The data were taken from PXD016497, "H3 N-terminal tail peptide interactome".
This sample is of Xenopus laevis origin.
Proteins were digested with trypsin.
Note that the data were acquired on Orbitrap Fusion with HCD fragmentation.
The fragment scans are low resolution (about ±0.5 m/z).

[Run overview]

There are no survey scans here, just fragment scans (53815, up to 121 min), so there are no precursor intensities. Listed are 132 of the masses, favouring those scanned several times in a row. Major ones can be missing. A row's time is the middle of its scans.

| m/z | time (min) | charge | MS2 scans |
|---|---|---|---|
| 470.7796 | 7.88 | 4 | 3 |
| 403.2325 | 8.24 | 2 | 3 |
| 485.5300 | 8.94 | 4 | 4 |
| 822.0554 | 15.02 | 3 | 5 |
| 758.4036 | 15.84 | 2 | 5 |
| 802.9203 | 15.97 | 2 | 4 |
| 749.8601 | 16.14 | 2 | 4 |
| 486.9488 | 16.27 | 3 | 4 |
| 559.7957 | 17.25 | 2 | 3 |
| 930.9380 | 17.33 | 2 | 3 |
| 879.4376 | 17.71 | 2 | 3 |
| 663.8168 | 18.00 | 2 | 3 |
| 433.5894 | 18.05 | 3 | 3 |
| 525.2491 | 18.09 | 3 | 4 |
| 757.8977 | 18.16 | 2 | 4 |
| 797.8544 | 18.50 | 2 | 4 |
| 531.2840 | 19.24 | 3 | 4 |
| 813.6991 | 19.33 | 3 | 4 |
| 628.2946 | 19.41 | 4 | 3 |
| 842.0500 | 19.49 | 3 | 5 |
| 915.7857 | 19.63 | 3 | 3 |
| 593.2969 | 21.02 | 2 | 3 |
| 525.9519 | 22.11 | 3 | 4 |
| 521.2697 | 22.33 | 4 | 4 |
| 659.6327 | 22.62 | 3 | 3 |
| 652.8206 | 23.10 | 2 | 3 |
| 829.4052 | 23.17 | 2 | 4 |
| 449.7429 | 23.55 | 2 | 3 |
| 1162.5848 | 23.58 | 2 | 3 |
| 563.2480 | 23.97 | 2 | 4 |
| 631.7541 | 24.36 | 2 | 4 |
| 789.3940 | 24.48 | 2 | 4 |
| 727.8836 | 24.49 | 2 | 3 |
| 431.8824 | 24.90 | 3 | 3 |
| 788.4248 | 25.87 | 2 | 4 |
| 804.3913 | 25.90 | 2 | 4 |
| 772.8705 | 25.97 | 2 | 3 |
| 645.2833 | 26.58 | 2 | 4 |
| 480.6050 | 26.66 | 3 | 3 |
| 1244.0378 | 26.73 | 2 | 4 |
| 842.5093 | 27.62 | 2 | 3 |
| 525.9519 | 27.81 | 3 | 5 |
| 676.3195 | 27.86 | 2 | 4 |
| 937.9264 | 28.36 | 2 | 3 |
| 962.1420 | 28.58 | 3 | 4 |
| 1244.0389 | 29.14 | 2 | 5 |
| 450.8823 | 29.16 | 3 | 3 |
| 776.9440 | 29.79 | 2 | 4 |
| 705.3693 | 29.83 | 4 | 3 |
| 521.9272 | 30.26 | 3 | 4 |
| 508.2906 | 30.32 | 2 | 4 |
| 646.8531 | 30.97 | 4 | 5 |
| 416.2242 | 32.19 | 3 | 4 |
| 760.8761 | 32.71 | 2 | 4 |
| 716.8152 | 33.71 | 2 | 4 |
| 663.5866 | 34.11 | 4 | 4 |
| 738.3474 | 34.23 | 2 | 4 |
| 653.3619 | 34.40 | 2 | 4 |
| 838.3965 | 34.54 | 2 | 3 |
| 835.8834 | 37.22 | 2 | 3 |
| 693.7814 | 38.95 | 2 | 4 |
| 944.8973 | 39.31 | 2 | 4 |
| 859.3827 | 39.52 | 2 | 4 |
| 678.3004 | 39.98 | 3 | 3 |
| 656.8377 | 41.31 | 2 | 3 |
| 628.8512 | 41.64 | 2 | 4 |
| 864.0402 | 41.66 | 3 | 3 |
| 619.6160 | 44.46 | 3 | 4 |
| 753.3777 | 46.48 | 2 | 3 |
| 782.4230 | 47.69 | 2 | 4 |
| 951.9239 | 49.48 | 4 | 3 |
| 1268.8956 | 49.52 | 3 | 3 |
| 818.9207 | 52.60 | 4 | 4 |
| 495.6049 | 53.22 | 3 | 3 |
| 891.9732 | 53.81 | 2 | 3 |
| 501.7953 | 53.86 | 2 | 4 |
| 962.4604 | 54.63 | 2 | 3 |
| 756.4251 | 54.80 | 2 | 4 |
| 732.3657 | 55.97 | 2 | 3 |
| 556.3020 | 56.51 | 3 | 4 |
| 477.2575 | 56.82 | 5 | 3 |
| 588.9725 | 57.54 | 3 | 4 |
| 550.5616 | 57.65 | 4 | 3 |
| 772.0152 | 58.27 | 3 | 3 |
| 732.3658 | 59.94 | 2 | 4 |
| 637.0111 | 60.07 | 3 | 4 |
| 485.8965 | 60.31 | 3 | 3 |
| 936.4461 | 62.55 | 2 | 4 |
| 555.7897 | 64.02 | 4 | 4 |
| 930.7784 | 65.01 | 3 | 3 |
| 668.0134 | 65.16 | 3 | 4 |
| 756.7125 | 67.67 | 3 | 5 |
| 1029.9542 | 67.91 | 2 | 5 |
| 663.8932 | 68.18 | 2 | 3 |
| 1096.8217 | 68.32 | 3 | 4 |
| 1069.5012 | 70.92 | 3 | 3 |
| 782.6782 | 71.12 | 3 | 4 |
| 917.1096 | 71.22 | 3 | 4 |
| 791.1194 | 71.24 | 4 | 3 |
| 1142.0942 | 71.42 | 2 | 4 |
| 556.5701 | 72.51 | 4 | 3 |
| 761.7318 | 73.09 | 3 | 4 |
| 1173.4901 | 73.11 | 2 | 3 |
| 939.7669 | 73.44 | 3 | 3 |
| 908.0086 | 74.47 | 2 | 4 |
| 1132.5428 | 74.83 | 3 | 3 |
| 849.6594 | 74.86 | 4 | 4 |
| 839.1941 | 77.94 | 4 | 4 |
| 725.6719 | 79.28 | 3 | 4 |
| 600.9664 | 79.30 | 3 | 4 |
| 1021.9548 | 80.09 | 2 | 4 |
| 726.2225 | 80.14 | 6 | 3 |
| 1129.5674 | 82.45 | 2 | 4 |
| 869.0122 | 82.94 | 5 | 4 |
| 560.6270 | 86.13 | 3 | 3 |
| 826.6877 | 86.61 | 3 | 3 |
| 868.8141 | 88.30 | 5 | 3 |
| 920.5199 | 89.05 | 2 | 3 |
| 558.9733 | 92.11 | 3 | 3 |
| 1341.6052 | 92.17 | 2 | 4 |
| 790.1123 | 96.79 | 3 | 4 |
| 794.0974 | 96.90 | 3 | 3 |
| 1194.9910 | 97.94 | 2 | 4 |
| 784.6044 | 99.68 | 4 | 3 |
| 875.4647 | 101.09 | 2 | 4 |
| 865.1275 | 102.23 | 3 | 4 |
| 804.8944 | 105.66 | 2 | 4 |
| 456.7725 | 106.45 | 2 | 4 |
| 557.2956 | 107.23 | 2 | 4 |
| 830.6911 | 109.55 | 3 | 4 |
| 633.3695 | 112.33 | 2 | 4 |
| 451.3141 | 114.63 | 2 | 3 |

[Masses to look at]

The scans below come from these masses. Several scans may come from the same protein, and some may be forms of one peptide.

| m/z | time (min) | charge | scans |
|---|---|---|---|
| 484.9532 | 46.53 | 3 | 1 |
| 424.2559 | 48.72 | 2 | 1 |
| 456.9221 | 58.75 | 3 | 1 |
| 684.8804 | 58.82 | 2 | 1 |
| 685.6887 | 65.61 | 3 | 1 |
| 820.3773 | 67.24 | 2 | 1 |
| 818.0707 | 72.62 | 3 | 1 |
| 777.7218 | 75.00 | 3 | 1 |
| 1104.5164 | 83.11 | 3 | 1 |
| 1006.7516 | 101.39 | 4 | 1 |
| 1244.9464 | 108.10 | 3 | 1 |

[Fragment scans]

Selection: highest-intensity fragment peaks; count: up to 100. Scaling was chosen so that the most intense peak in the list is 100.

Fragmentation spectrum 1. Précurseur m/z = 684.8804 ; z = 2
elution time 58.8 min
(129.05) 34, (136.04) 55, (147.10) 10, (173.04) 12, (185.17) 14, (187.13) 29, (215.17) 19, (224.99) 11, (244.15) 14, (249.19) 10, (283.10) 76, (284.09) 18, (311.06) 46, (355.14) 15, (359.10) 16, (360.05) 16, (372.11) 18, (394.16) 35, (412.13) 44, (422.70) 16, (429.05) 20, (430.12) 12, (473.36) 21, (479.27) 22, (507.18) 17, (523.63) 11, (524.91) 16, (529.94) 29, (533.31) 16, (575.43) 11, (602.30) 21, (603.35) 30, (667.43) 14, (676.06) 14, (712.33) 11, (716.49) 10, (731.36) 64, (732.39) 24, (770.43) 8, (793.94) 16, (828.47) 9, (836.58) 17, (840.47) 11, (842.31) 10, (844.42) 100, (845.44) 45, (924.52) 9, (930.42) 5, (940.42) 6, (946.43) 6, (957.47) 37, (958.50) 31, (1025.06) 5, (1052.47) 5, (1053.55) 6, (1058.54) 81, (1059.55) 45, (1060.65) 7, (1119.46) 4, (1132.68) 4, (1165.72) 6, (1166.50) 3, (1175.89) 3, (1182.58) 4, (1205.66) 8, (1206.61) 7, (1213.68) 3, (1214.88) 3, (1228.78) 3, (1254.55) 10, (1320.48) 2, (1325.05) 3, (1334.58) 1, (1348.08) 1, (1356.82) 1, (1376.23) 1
Fragment ions:
y1	147.10
y4	473.36
y5	602.30
y6	731.36
y7	844.42
y7^2+	422.70
y8	957.47
y8^2+	479.27
y9	1058.54
y9^2+	529.94
b2	311.06
b3	412.13
b9	1165.72
y1-H2O	129.05
y2-NH3	187.13
y8-NH3	940.42
b3-H2O	394.16
b4-H2O	507.18
a2	283.10
p-H2O^2+	676.06
y6 isotope	732.39
y7 isotope	845.44
y9 isotope	1059.55
First choice: YFTIIEELRGK (99%)
Protein: Keratin, type I cytoskeletal 19 (XELAEV_18045881mg, A0A974BS38) (or a close relative)

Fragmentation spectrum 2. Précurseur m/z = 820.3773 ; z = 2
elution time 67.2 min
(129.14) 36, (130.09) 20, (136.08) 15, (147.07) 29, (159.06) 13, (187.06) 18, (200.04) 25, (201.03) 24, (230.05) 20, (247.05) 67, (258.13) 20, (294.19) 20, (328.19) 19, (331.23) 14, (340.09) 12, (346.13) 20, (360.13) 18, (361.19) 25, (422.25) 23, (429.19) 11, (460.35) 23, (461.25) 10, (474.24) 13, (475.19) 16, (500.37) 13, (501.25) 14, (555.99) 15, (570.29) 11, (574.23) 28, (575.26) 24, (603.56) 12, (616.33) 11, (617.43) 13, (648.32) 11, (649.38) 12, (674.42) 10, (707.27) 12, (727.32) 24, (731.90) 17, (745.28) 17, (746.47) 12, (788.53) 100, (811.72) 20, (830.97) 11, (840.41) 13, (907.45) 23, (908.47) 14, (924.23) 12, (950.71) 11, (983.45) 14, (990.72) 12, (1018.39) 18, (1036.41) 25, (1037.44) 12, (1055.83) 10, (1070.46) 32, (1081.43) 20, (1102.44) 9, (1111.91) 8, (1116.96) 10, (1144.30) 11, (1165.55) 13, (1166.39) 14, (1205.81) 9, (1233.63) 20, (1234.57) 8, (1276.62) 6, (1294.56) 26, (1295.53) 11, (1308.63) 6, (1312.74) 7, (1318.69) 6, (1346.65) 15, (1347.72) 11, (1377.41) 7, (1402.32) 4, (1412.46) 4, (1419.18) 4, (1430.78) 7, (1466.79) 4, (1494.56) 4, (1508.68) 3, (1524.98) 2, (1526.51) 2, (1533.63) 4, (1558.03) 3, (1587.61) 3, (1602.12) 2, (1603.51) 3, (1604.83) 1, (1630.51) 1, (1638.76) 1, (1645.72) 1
Fragment ions:
y1	147.07
y3	422.25
y5	648.32
y8	907.45
y9	1036.41
y10	1165.55
y11	1294.56
y13	1508.68
b2	247.05
b3	346.13
b4	475.19
y1-H2O	129.14
y2-NH3	258.13
y11-H2O	1276.62
b3-H2O	328.19
y8 isotope	908.47
y9 isotope	1037.44
y11 isotope	1295.53
First choice: MDVEEESGDLLFQK (95%)
Protein: 3-keto-steroid reductase/17-beta-hydroxysteroid dehydrogenase 7 (MGC114978, Q498H1)

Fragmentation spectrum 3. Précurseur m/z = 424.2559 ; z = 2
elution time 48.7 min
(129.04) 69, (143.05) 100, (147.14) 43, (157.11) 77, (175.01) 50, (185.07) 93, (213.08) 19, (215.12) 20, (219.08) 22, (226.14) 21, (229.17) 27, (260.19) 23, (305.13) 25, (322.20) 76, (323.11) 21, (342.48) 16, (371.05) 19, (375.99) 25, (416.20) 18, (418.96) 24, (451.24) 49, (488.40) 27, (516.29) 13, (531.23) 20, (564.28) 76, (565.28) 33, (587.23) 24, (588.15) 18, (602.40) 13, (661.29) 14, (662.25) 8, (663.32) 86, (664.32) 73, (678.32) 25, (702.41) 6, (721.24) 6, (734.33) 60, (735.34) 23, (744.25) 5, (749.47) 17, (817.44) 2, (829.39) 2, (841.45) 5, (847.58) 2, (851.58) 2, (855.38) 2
Fragment ions:
y1	175.01
y2	322.20
y3	451.24
y4	564.28
y5	663.32
y6	734.33
b2	185.07
y2-NH3	305.13
a2	157.11
y4 isotope	565.28
y6 isotope	735.34
First choice: LAVIEFR (95%)
Protein: KIF-binding protein (kifbp.S, A0A1L8FES6)

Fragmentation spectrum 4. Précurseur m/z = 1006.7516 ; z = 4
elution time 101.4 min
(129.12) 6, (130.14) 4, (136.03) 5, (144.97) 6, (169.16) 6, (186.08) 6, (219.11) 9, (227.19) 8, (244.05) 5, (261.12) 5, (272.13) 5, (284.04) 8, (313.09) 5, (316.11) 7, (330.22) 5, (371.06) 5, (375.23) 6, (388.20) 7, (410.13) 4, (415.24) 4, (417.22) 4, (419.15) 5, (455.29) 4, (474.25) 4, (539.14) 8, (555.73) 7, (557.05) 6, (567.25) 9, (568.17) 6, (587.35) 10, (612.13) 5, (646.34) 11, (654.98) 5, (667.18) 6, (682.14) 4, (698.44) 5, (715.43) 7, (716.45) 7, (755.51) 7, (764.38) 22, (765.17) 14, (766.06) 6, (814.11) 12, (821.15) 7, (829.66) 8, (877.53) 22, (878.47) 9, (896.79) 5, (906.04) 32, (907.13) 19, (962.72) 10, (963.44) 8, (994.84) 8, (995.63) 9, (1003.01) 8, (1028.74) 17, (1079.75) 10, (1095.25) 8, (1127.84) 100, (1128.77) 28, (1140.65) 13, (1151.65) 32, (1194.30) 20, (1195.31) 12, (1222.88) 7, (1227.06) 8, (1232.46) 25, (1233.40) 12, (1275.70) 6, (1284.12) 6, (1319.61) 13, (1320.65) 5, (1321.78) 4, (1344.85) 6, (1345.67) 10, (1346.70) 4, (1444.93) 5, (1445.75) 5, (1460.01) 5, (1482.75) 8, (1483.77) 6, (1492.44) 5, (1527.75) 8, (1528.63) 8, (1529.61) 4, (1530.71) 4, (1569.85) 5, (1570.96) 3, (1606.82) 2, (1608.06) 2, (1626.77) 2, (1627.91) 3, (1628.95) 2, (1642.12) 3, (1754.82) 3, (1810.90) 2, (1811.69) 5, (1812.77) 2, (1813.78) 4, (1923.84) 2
Fragment ions:
y12	1527.75
y12^2+	764.38
y15	1810.90
y15^2+	906.04
y16	1923.84
y16^2+	962.72
y18^2+	1079.75
y26^2+	1492.44
y26^3+	995.63
y29^2+	1642.12
y32^3+	1194.30
y33^3+	1232.46
b2	144.97
b4	330.22
y1-H2O	129.12
y5-H2O	698.44
b4-NH3	313.09
b18^2+ or y14^2+	877.53
Imm-Y	136.03
y12 isotope	1528.63
First choice: GSGQDEAPSLVSSRPLTALSFLGPEPEDLEDLYSRYK (90%)
Protein: 26S proteasome regulatory subunit 6B (psmc4.L, Q6PAD3)

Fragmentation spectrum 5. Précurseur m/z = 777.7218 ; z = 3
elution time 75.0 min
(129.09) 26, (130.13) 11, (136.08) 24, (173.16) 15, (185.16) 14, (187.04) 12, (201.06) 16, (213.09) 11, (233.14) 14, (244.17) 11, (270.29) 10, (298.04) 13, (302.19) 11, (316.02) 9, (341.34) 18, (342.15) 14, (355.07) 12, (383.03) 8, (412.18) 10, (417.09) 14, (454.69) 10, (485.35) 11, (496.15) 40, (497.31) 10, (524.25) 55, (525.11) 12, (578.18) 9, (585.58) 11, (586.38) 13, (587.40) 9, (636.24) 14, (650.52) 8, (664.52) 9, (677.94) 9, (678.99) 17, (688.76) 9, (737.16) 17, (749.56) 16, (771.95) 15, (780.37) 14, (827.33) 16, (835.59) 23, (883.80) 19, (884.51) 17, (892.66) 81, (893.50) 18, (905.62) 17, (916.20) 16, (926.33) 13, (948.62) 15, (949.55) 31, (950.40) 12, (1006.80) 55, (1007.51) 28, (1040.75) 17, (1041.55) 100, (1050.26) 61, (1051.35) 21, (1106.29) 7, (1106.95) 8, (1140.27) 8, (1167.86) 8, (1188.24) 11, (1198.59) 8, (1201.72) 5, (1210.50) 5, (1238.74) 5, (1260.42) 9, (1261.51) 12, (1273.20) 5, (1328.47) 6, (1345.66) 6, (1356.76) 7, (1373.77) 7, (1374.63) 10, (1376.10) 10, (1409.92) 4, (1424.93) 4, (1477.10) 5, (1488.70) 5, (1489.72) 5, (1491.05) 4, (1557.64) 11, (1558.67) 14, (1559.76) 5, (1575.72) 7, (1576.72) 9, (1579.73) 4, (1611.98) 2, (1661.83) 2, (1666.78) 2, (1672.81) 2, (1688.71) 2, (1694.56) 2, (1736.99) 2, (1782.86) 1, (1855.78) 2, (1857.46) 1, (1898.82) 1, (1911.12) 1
Fragment ions:
y2	233.14
y13	1409.92
b2	201.06
b3	316.02
b5	524.25
b17^2+	892.66
b19^2+	1006.80
b20^2+	1050.26
b21^2+	1106.95
b3-H2O	298.04
a2	173.16
y3-H2O or b6-H2O^2+	302.19
p-H2O^3+	771.95
b5 isotope	525.11
First choice: LSDAHPSTIATSMRDSLIDSLT (99%)
Protein: Eukaryotic translation initiation factor 6 (eif6, Q6GR45)

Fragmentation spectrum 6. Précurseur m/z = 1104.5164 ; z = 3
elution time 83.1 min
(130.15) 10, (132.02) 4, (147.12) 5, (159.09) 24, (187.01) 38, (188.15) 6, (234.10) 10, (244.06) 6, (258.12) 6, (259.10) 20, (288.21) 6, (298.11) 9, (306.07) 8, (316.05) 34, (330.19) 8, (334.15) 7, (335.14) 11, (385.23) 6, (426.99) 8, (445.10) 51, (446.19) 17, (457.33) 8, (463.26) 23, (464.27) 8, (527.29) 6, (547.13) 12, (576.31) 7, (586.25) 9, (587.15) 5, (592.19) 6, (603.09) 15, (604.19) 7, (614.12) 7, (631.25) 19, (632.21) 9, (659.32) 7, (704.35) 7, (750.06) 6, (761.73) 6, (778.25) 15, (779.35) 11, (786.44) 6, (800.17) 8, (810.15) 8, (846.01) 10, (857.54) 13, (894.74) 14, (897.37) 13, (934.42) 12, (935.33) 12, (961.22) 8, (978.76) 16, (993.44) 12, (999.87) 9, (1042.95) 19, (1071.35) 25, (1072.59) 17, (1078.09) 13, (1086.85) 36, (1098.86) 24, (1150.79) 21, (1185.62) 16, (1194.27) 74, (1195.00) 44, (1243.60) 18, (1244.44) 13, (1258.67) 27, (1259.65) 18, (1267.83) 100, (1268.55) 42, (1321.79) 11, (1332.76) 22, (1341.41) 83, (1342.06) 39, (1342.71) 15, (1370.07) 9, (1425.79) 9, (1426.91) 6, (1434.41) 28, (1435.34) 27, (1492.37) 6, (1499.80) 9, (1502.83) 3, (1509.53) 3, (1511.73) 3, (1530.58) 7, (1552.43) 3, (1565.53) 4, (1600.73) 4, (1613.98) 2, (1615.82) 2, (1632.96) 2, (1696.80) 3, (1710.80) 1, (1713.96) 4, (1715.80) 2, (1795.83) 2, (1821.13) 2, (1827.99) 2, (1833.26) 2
Fragment ions:
y1	147.12
y2	234.10
y3	335.14
y4	463.26
y5	576.31
y6	704.35
y8	934.42
y9	1071.35
y11	1243.60
y12	1342.71
y15	1713.96
y15^2+	857.54
y17^2+	978.76
y18^2+	1042.95
y19^2+	1086.85
y20^2+	1150.79
y21^2+	1194.27
y22^2+	1267.83
y23^2+	1341.41
y23^3+	894.74
y24^2+	1434.41
b2	187.01
b3	316.05
b4	445.10
b5	631.25
b6	778.25
y15-NH3	1696.80
y22-H2O^2+	1258.67
b3-H2O	298.11
b26-H2O^2+	1530.58
a3	288.21
a7	897.37
b25^3+ or y25-H2O^3+	993.44
Imm-W	159.09
y4 isotope	464.27
b5 isotope	632.21
y11 isotope	1244.44
First choice: DAEEWFFSQSEELNKEVATHTEQIQTSK (99%)
Protein: Keratin, type I cytoskeletal 19 (XELAEV_18045881mg, A0A974BS38) (or a close relative)

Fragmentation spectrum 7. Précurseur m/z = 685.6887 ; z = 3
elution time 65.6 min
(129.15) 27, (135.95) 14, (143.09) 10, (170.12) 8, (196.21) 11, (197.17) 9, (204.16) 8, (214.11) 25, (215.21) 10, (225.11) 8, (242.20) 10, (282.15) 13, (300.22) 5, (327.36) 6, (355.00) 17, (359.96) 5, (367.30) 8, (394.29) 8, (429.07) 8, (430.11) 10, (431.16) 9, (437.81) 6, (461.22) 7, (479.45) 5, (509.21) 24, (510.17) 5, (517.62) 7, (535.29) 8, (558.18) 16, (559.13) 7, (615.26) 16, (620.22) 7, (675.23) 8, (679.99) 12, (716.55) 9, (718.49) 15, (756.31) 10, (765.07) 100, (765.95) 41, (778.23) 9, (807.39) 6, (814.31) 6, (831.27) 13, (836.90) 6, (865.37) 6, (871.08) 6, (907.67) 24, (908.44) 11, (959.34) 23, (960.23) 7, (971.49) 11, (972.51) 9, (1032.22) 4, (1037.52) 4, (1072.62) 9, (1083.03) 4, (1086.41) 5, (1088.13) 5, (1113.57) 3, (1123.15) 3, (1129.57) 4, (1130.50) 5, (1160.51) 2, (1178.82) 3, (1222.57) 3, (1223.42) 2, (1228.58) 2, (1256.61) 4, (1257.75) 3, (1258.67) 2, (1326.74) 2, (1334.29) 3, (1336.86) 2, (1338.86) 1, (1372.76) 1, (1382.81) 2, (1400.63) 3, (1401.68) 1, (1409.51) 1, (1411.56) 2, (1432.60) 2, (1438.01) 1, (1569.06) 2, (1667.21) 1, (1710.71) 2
Fragment ions:
y2	204.16
y5	461.22
y6	558.18
y7	615.26
y8	778.23
y14^2+	716.55
y15^2+	765.07
y18^2+	907.67
b2	242.20
y1-H2O	129.15
b2-NH3	225.11
b3-NH3	282.15
b4-H2O	394.29
b5-H2O	509.21
b11-NH3	1129.57
a2	214.11
y15-NH3^2+ or y15-H2O^2+	756.31
p-H2O^3+	679.99
Imm-Y	135.95
y6 isotope	559.13
First choice: QIGIDPPRGVLMYGPPGCGK (99%)
Protein: 26S proteasome regulatory subunit 6B (psmc4.L, Q6PAD3)

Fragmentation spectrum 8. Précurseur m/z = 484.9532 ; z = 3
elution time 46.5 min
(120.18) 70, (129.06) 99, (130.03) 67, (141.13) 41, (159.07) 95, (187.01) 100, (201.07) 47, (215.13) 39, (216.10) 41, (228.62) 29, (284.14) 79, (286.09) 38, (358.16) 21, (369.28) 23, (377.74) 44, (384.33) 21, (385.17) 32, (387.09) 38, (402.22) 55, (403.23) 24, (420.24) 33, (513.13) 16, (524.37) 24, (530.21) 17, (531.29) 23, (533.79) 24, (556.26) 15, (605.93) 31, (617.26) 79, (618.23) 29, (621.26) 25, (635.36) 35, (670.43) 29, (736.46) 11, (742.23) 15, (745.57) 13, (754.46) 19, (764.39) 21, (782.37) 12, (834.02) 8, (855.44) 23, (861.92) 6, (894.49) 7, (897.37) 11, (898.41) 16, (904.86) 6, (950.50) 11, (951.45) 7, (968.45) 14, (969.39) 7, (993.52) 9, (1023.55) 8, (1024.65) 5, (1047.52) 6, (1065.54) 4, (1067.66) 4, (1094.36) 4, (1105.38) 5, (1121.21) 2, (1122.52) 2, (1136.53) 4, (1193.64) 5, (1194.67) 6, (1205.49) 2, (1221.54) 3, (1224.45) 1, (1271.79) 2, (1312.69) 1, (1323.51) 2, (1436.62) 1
Fragment ions:
y3^2+	159.07
y7	754.46
y7^2+	377.74
y11^2+	605.93
y12^2+	670.43
b7	855.44
b9	1023.55
b10	1136.53
y1-H2O	129.06
y11-NH3	1193.64
a2	215.13
b9 isotope	1024.65
First choice: LEEDVLRPALVAK (60%)
Protein: KIF-binding protein (kifbp.S, A0A1L8FES6), if the peptide is right

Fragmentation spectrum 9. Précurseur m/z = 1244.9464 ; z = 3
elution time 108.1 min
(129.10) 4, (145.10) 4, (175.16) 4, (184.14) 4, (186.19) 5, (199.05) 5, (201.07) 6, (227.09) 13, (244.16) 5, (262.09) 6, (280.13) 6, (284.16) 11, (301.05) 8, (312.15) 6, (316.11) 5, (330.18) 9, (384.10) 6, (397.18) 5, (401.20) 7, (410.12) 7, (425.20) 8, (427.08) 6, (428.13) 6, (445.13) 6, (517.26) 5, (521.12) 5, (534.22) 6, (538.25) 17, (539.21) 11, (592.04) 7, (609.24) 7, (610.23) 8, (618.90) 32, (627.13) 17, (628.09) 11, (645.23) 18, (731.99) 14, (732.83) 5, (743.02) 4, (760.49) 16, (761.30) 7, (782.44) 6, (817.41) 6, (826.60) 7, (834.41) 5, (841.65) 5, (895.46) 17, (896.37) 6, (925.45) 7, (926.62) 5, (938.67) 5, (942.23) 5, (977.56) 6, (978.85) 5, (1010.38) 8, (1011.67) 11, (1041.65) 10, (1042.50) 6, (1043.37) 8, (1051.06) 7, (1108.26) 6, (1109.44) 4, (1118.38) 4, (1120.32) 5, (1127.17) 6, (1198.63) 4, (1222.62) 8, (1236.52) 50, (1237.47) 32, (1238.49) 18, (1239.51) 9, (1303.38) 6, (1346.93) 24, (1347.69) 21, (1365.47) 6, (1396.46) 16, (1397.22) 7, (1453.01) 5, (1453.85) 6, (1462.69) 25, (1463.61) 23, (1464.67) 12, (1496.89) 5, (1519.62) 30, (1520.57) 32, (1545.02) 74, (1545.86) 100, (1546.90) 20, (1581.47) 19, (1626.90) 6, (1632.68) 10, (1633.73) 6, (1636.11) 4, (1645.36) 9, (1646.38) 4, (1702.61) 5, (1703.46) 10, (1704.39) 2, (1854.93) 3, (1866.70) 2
Compared with scan 4, this peptide measures about 291.16 Da lighter. Shared peaks include that scan's b2 and b4. Moved by the same mass, divided by the ion's charge: that scan's y12 to 1236.52 (y10 here), y12^2+ to 618.90 (y10^2+ here), y15 to 1519.62 (y13 here), y15^2+ to 760.49 (y13^2+ here), y16 to 1632.68 (y14 here).
Fragment ions:
y1	175.16
y2	262.09
y3	425.20
y4	538.25
y7	895.46
y8	1010.38
y10	1236.52
y10^2+	618.90
y11	1365.47
y12	1462.69
y12^2+	731.99
y13	1519.62
y13^2+	760.49
y14	1632.68
y16	1866.70
y24^2+	1346.93
y25^2+	1396.46
y28^2+	1545.02
b2	145.10
b4	330.18
b5	445.13
b7	645.23
b10	942.23
b20^2+	977.56
b21^2+	1051.06
y2-H2O	244.16
b4-H2O	312.15
b5-H2O	427.08
b7-H2O	627.13
b23-H2O^2+	1127.17
y7 isotope	896.37
y10 isotope	1237.47
y12 isotope	1463.61
y13 isotope	1520.57
y14 isotope	1633.73
First choice: GSGQDEAPSLVSSRPLTALSFLGPEPEDLEDLYSR (99%)
Protein: 26S proteasome regulatory subunit 6B (psmc4.L, Q6PAD3)

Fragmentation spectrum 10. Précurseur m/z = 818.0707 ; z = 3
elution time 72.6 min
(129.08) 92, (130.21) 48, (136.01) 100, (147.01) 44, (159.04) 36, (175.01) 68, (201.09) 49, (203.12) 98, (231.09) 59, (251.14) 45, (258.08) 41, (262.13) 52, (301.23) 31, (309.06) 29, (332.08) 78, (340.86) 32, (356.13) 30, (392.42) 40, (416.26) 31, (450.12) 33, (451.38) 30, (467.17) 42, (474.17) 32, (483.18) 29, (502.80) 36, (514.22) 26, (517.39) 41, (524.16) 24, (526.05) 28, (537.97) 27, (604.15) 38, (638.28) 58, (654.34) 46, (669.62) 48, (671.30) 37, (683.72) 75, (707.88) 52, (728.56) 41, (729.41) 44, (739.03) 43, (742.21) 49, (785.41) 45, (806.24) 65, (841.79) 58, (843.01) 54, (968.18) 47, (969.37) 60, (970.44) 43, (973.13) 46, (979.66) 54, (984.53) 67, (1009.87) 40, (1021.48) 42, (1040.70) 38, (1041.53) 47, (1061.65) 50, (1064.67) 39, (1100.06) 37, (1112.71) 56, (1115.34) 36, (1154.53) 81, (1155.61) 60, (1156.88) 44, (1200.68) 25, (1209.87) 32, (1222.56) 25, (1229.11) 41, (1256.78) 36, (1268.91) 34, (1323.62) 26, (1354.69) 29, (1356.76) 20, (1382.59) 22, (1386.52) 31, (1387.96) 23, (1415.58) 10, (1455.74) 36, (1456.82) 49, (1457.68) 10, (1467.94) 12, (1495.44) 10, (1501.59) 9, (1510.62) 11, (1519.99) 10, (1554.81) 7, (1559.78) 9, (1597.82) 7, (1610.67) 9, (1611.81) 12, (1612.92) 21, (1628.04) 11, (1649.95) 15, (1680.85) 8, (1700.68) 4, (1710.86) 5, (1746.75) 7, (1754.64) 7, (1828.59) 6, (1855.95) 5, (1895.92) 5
Fragment ions:
y3	416.26
y4	517.39
y5	654.34
y6	785.41
y8	969.37
y9	1040.70
y10	1154.53
y12	1354.69
y13	1455.74
y13^2+	728.56
y15	1611.81
y15^2+	806.24
y15^3+	537.97
y16^2+	841.79
y19^2+	979.66
y20^3+	707.88
b2	203.12
b3	332.08
b15^2+	742.21
y1 or a2	175.01
Imm-Y	136.01
y8 isotope	970.44
y10 isotope	1155.61
First choice: MAEYSSTAGVTSINAALMHTLQR (99%)
Protein: Golgi SNAP receptor complex member 1 (Gosr1, Q7ZX43)

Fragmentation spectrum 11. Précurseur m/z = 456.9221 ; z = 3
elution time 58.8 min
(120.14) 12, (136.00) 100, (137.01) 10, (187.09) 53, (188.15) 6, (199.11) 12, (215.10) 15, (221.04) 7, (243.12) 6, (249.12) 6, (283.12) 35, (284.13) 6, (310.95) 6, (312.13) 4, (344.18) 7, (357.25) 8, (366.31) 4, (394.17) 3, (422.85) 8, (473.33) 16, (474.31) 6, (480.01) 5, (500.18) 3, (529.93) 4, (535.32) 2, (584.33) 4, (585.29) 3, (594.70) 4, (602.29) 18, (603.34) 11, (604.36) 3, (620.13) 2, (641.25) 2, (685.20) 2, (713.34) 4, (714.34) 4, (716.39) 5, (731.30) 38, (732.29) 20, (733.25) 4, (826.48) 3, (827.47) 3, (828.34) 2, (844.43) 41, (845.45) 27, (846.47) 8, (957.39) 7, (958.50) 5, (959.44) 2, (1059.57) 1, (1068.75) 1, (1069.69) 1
Same neutral mass as scan 1, at another charge and at about the same time. The peaks in common include that scan's y4, y5, y6, y7, y7^2+, y8 and y9^2+.
Fragment ions:
y4	473.33
y5	602.29
y6	731.30
y6^2+	366.31
y7	844.43
y7^2+	422.85
y8	957.39
y9^2+	529.93
y2-NH3	187.09
y5-H2O	584.33
y6-H2O	713.34
y6-NH3	714.34
y6-H2O^2+	357.25
y7-H2O	826.48
b3-H2O	394.17
a2	283.12
Imm-F	120.14
Imm-Y	136.00
y4 isotope	474.31
y6 isotope	732.29
y7 isotope	845.45
First choice: YFTIIEELRGK (99%)
Protein: Keratin, type I cytoskeletal 19 (XELAEV_18045881mg, A0A974BS38) (or a close relative)

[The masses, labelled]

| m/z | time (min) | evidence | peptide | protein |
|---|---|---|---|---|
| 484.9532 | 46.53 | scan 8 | LEEDVLRPALVAK (uncertain) | kifbp.S, if the peptide is right |
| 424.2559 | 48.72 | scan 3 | LAVIEFR | kifbp.S |
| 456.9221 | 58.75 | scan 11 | YFTIIEELRGK | Keratin, type I cytoskeletal 19 (A0A974BS38) (or a close relative) |
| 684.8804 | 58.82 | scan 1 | YFTIIEELRGK | Keratin, type I cytoskeletal 19 (A0A974BS38) (or a close relative) |
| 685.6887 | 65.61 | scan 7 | QIGIDPPRGVLMYGPPGCGK | psmc4.L |
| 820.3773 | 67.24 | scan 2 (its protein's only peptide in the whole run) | MDVEEESGDLLFQK | 3-keto-steroid reductase/17-beta-hydroxysteroid dehydrogenase 7 (Q498H1) (rests on one peptide) |
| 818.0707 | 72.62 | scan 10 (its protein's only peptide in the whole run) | MAEYSSTAGVTSINAALMHTLQR | Gosr1 (rests on one peptide) |
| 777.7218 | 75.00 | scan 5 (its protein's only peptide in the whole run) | LSDAHPSTIATSMRDSLIDSLT | eif6 (rests on one peptide) |
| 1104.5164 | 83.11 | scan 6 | DAEEWFFSQSEELNKEVATHTEQIQTSK | Keratin, type I cytoskeletal 19 (A0A974BS38) (or a close relative) |
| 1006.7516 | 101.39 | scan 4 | GSGQDEAPSLVSSRPLTALSFLGPEPEDLEDLYSRYK | psmc4.L |
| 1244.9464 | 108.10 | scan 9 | GSGQDEAPSLVSSRPLTALSFLGPEPEDLEDLYSR | psmc4.L |

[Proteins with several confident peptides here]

- Scans 1, 6 and 11: 2 peptides of Keratin, type I cytoskeletal 19 (XELAEV_18045881mg, A0A974BS38). These scans cover residues 174-184 and 310-337 of its 434 residues.
- Scans 4, 7 and 9: 3 peptides of 26S proteasome regulatory subunit 6B (psmc4.L, Q6PAD3). These scans cover residues 11-47 and 195-214 of its 420 residues.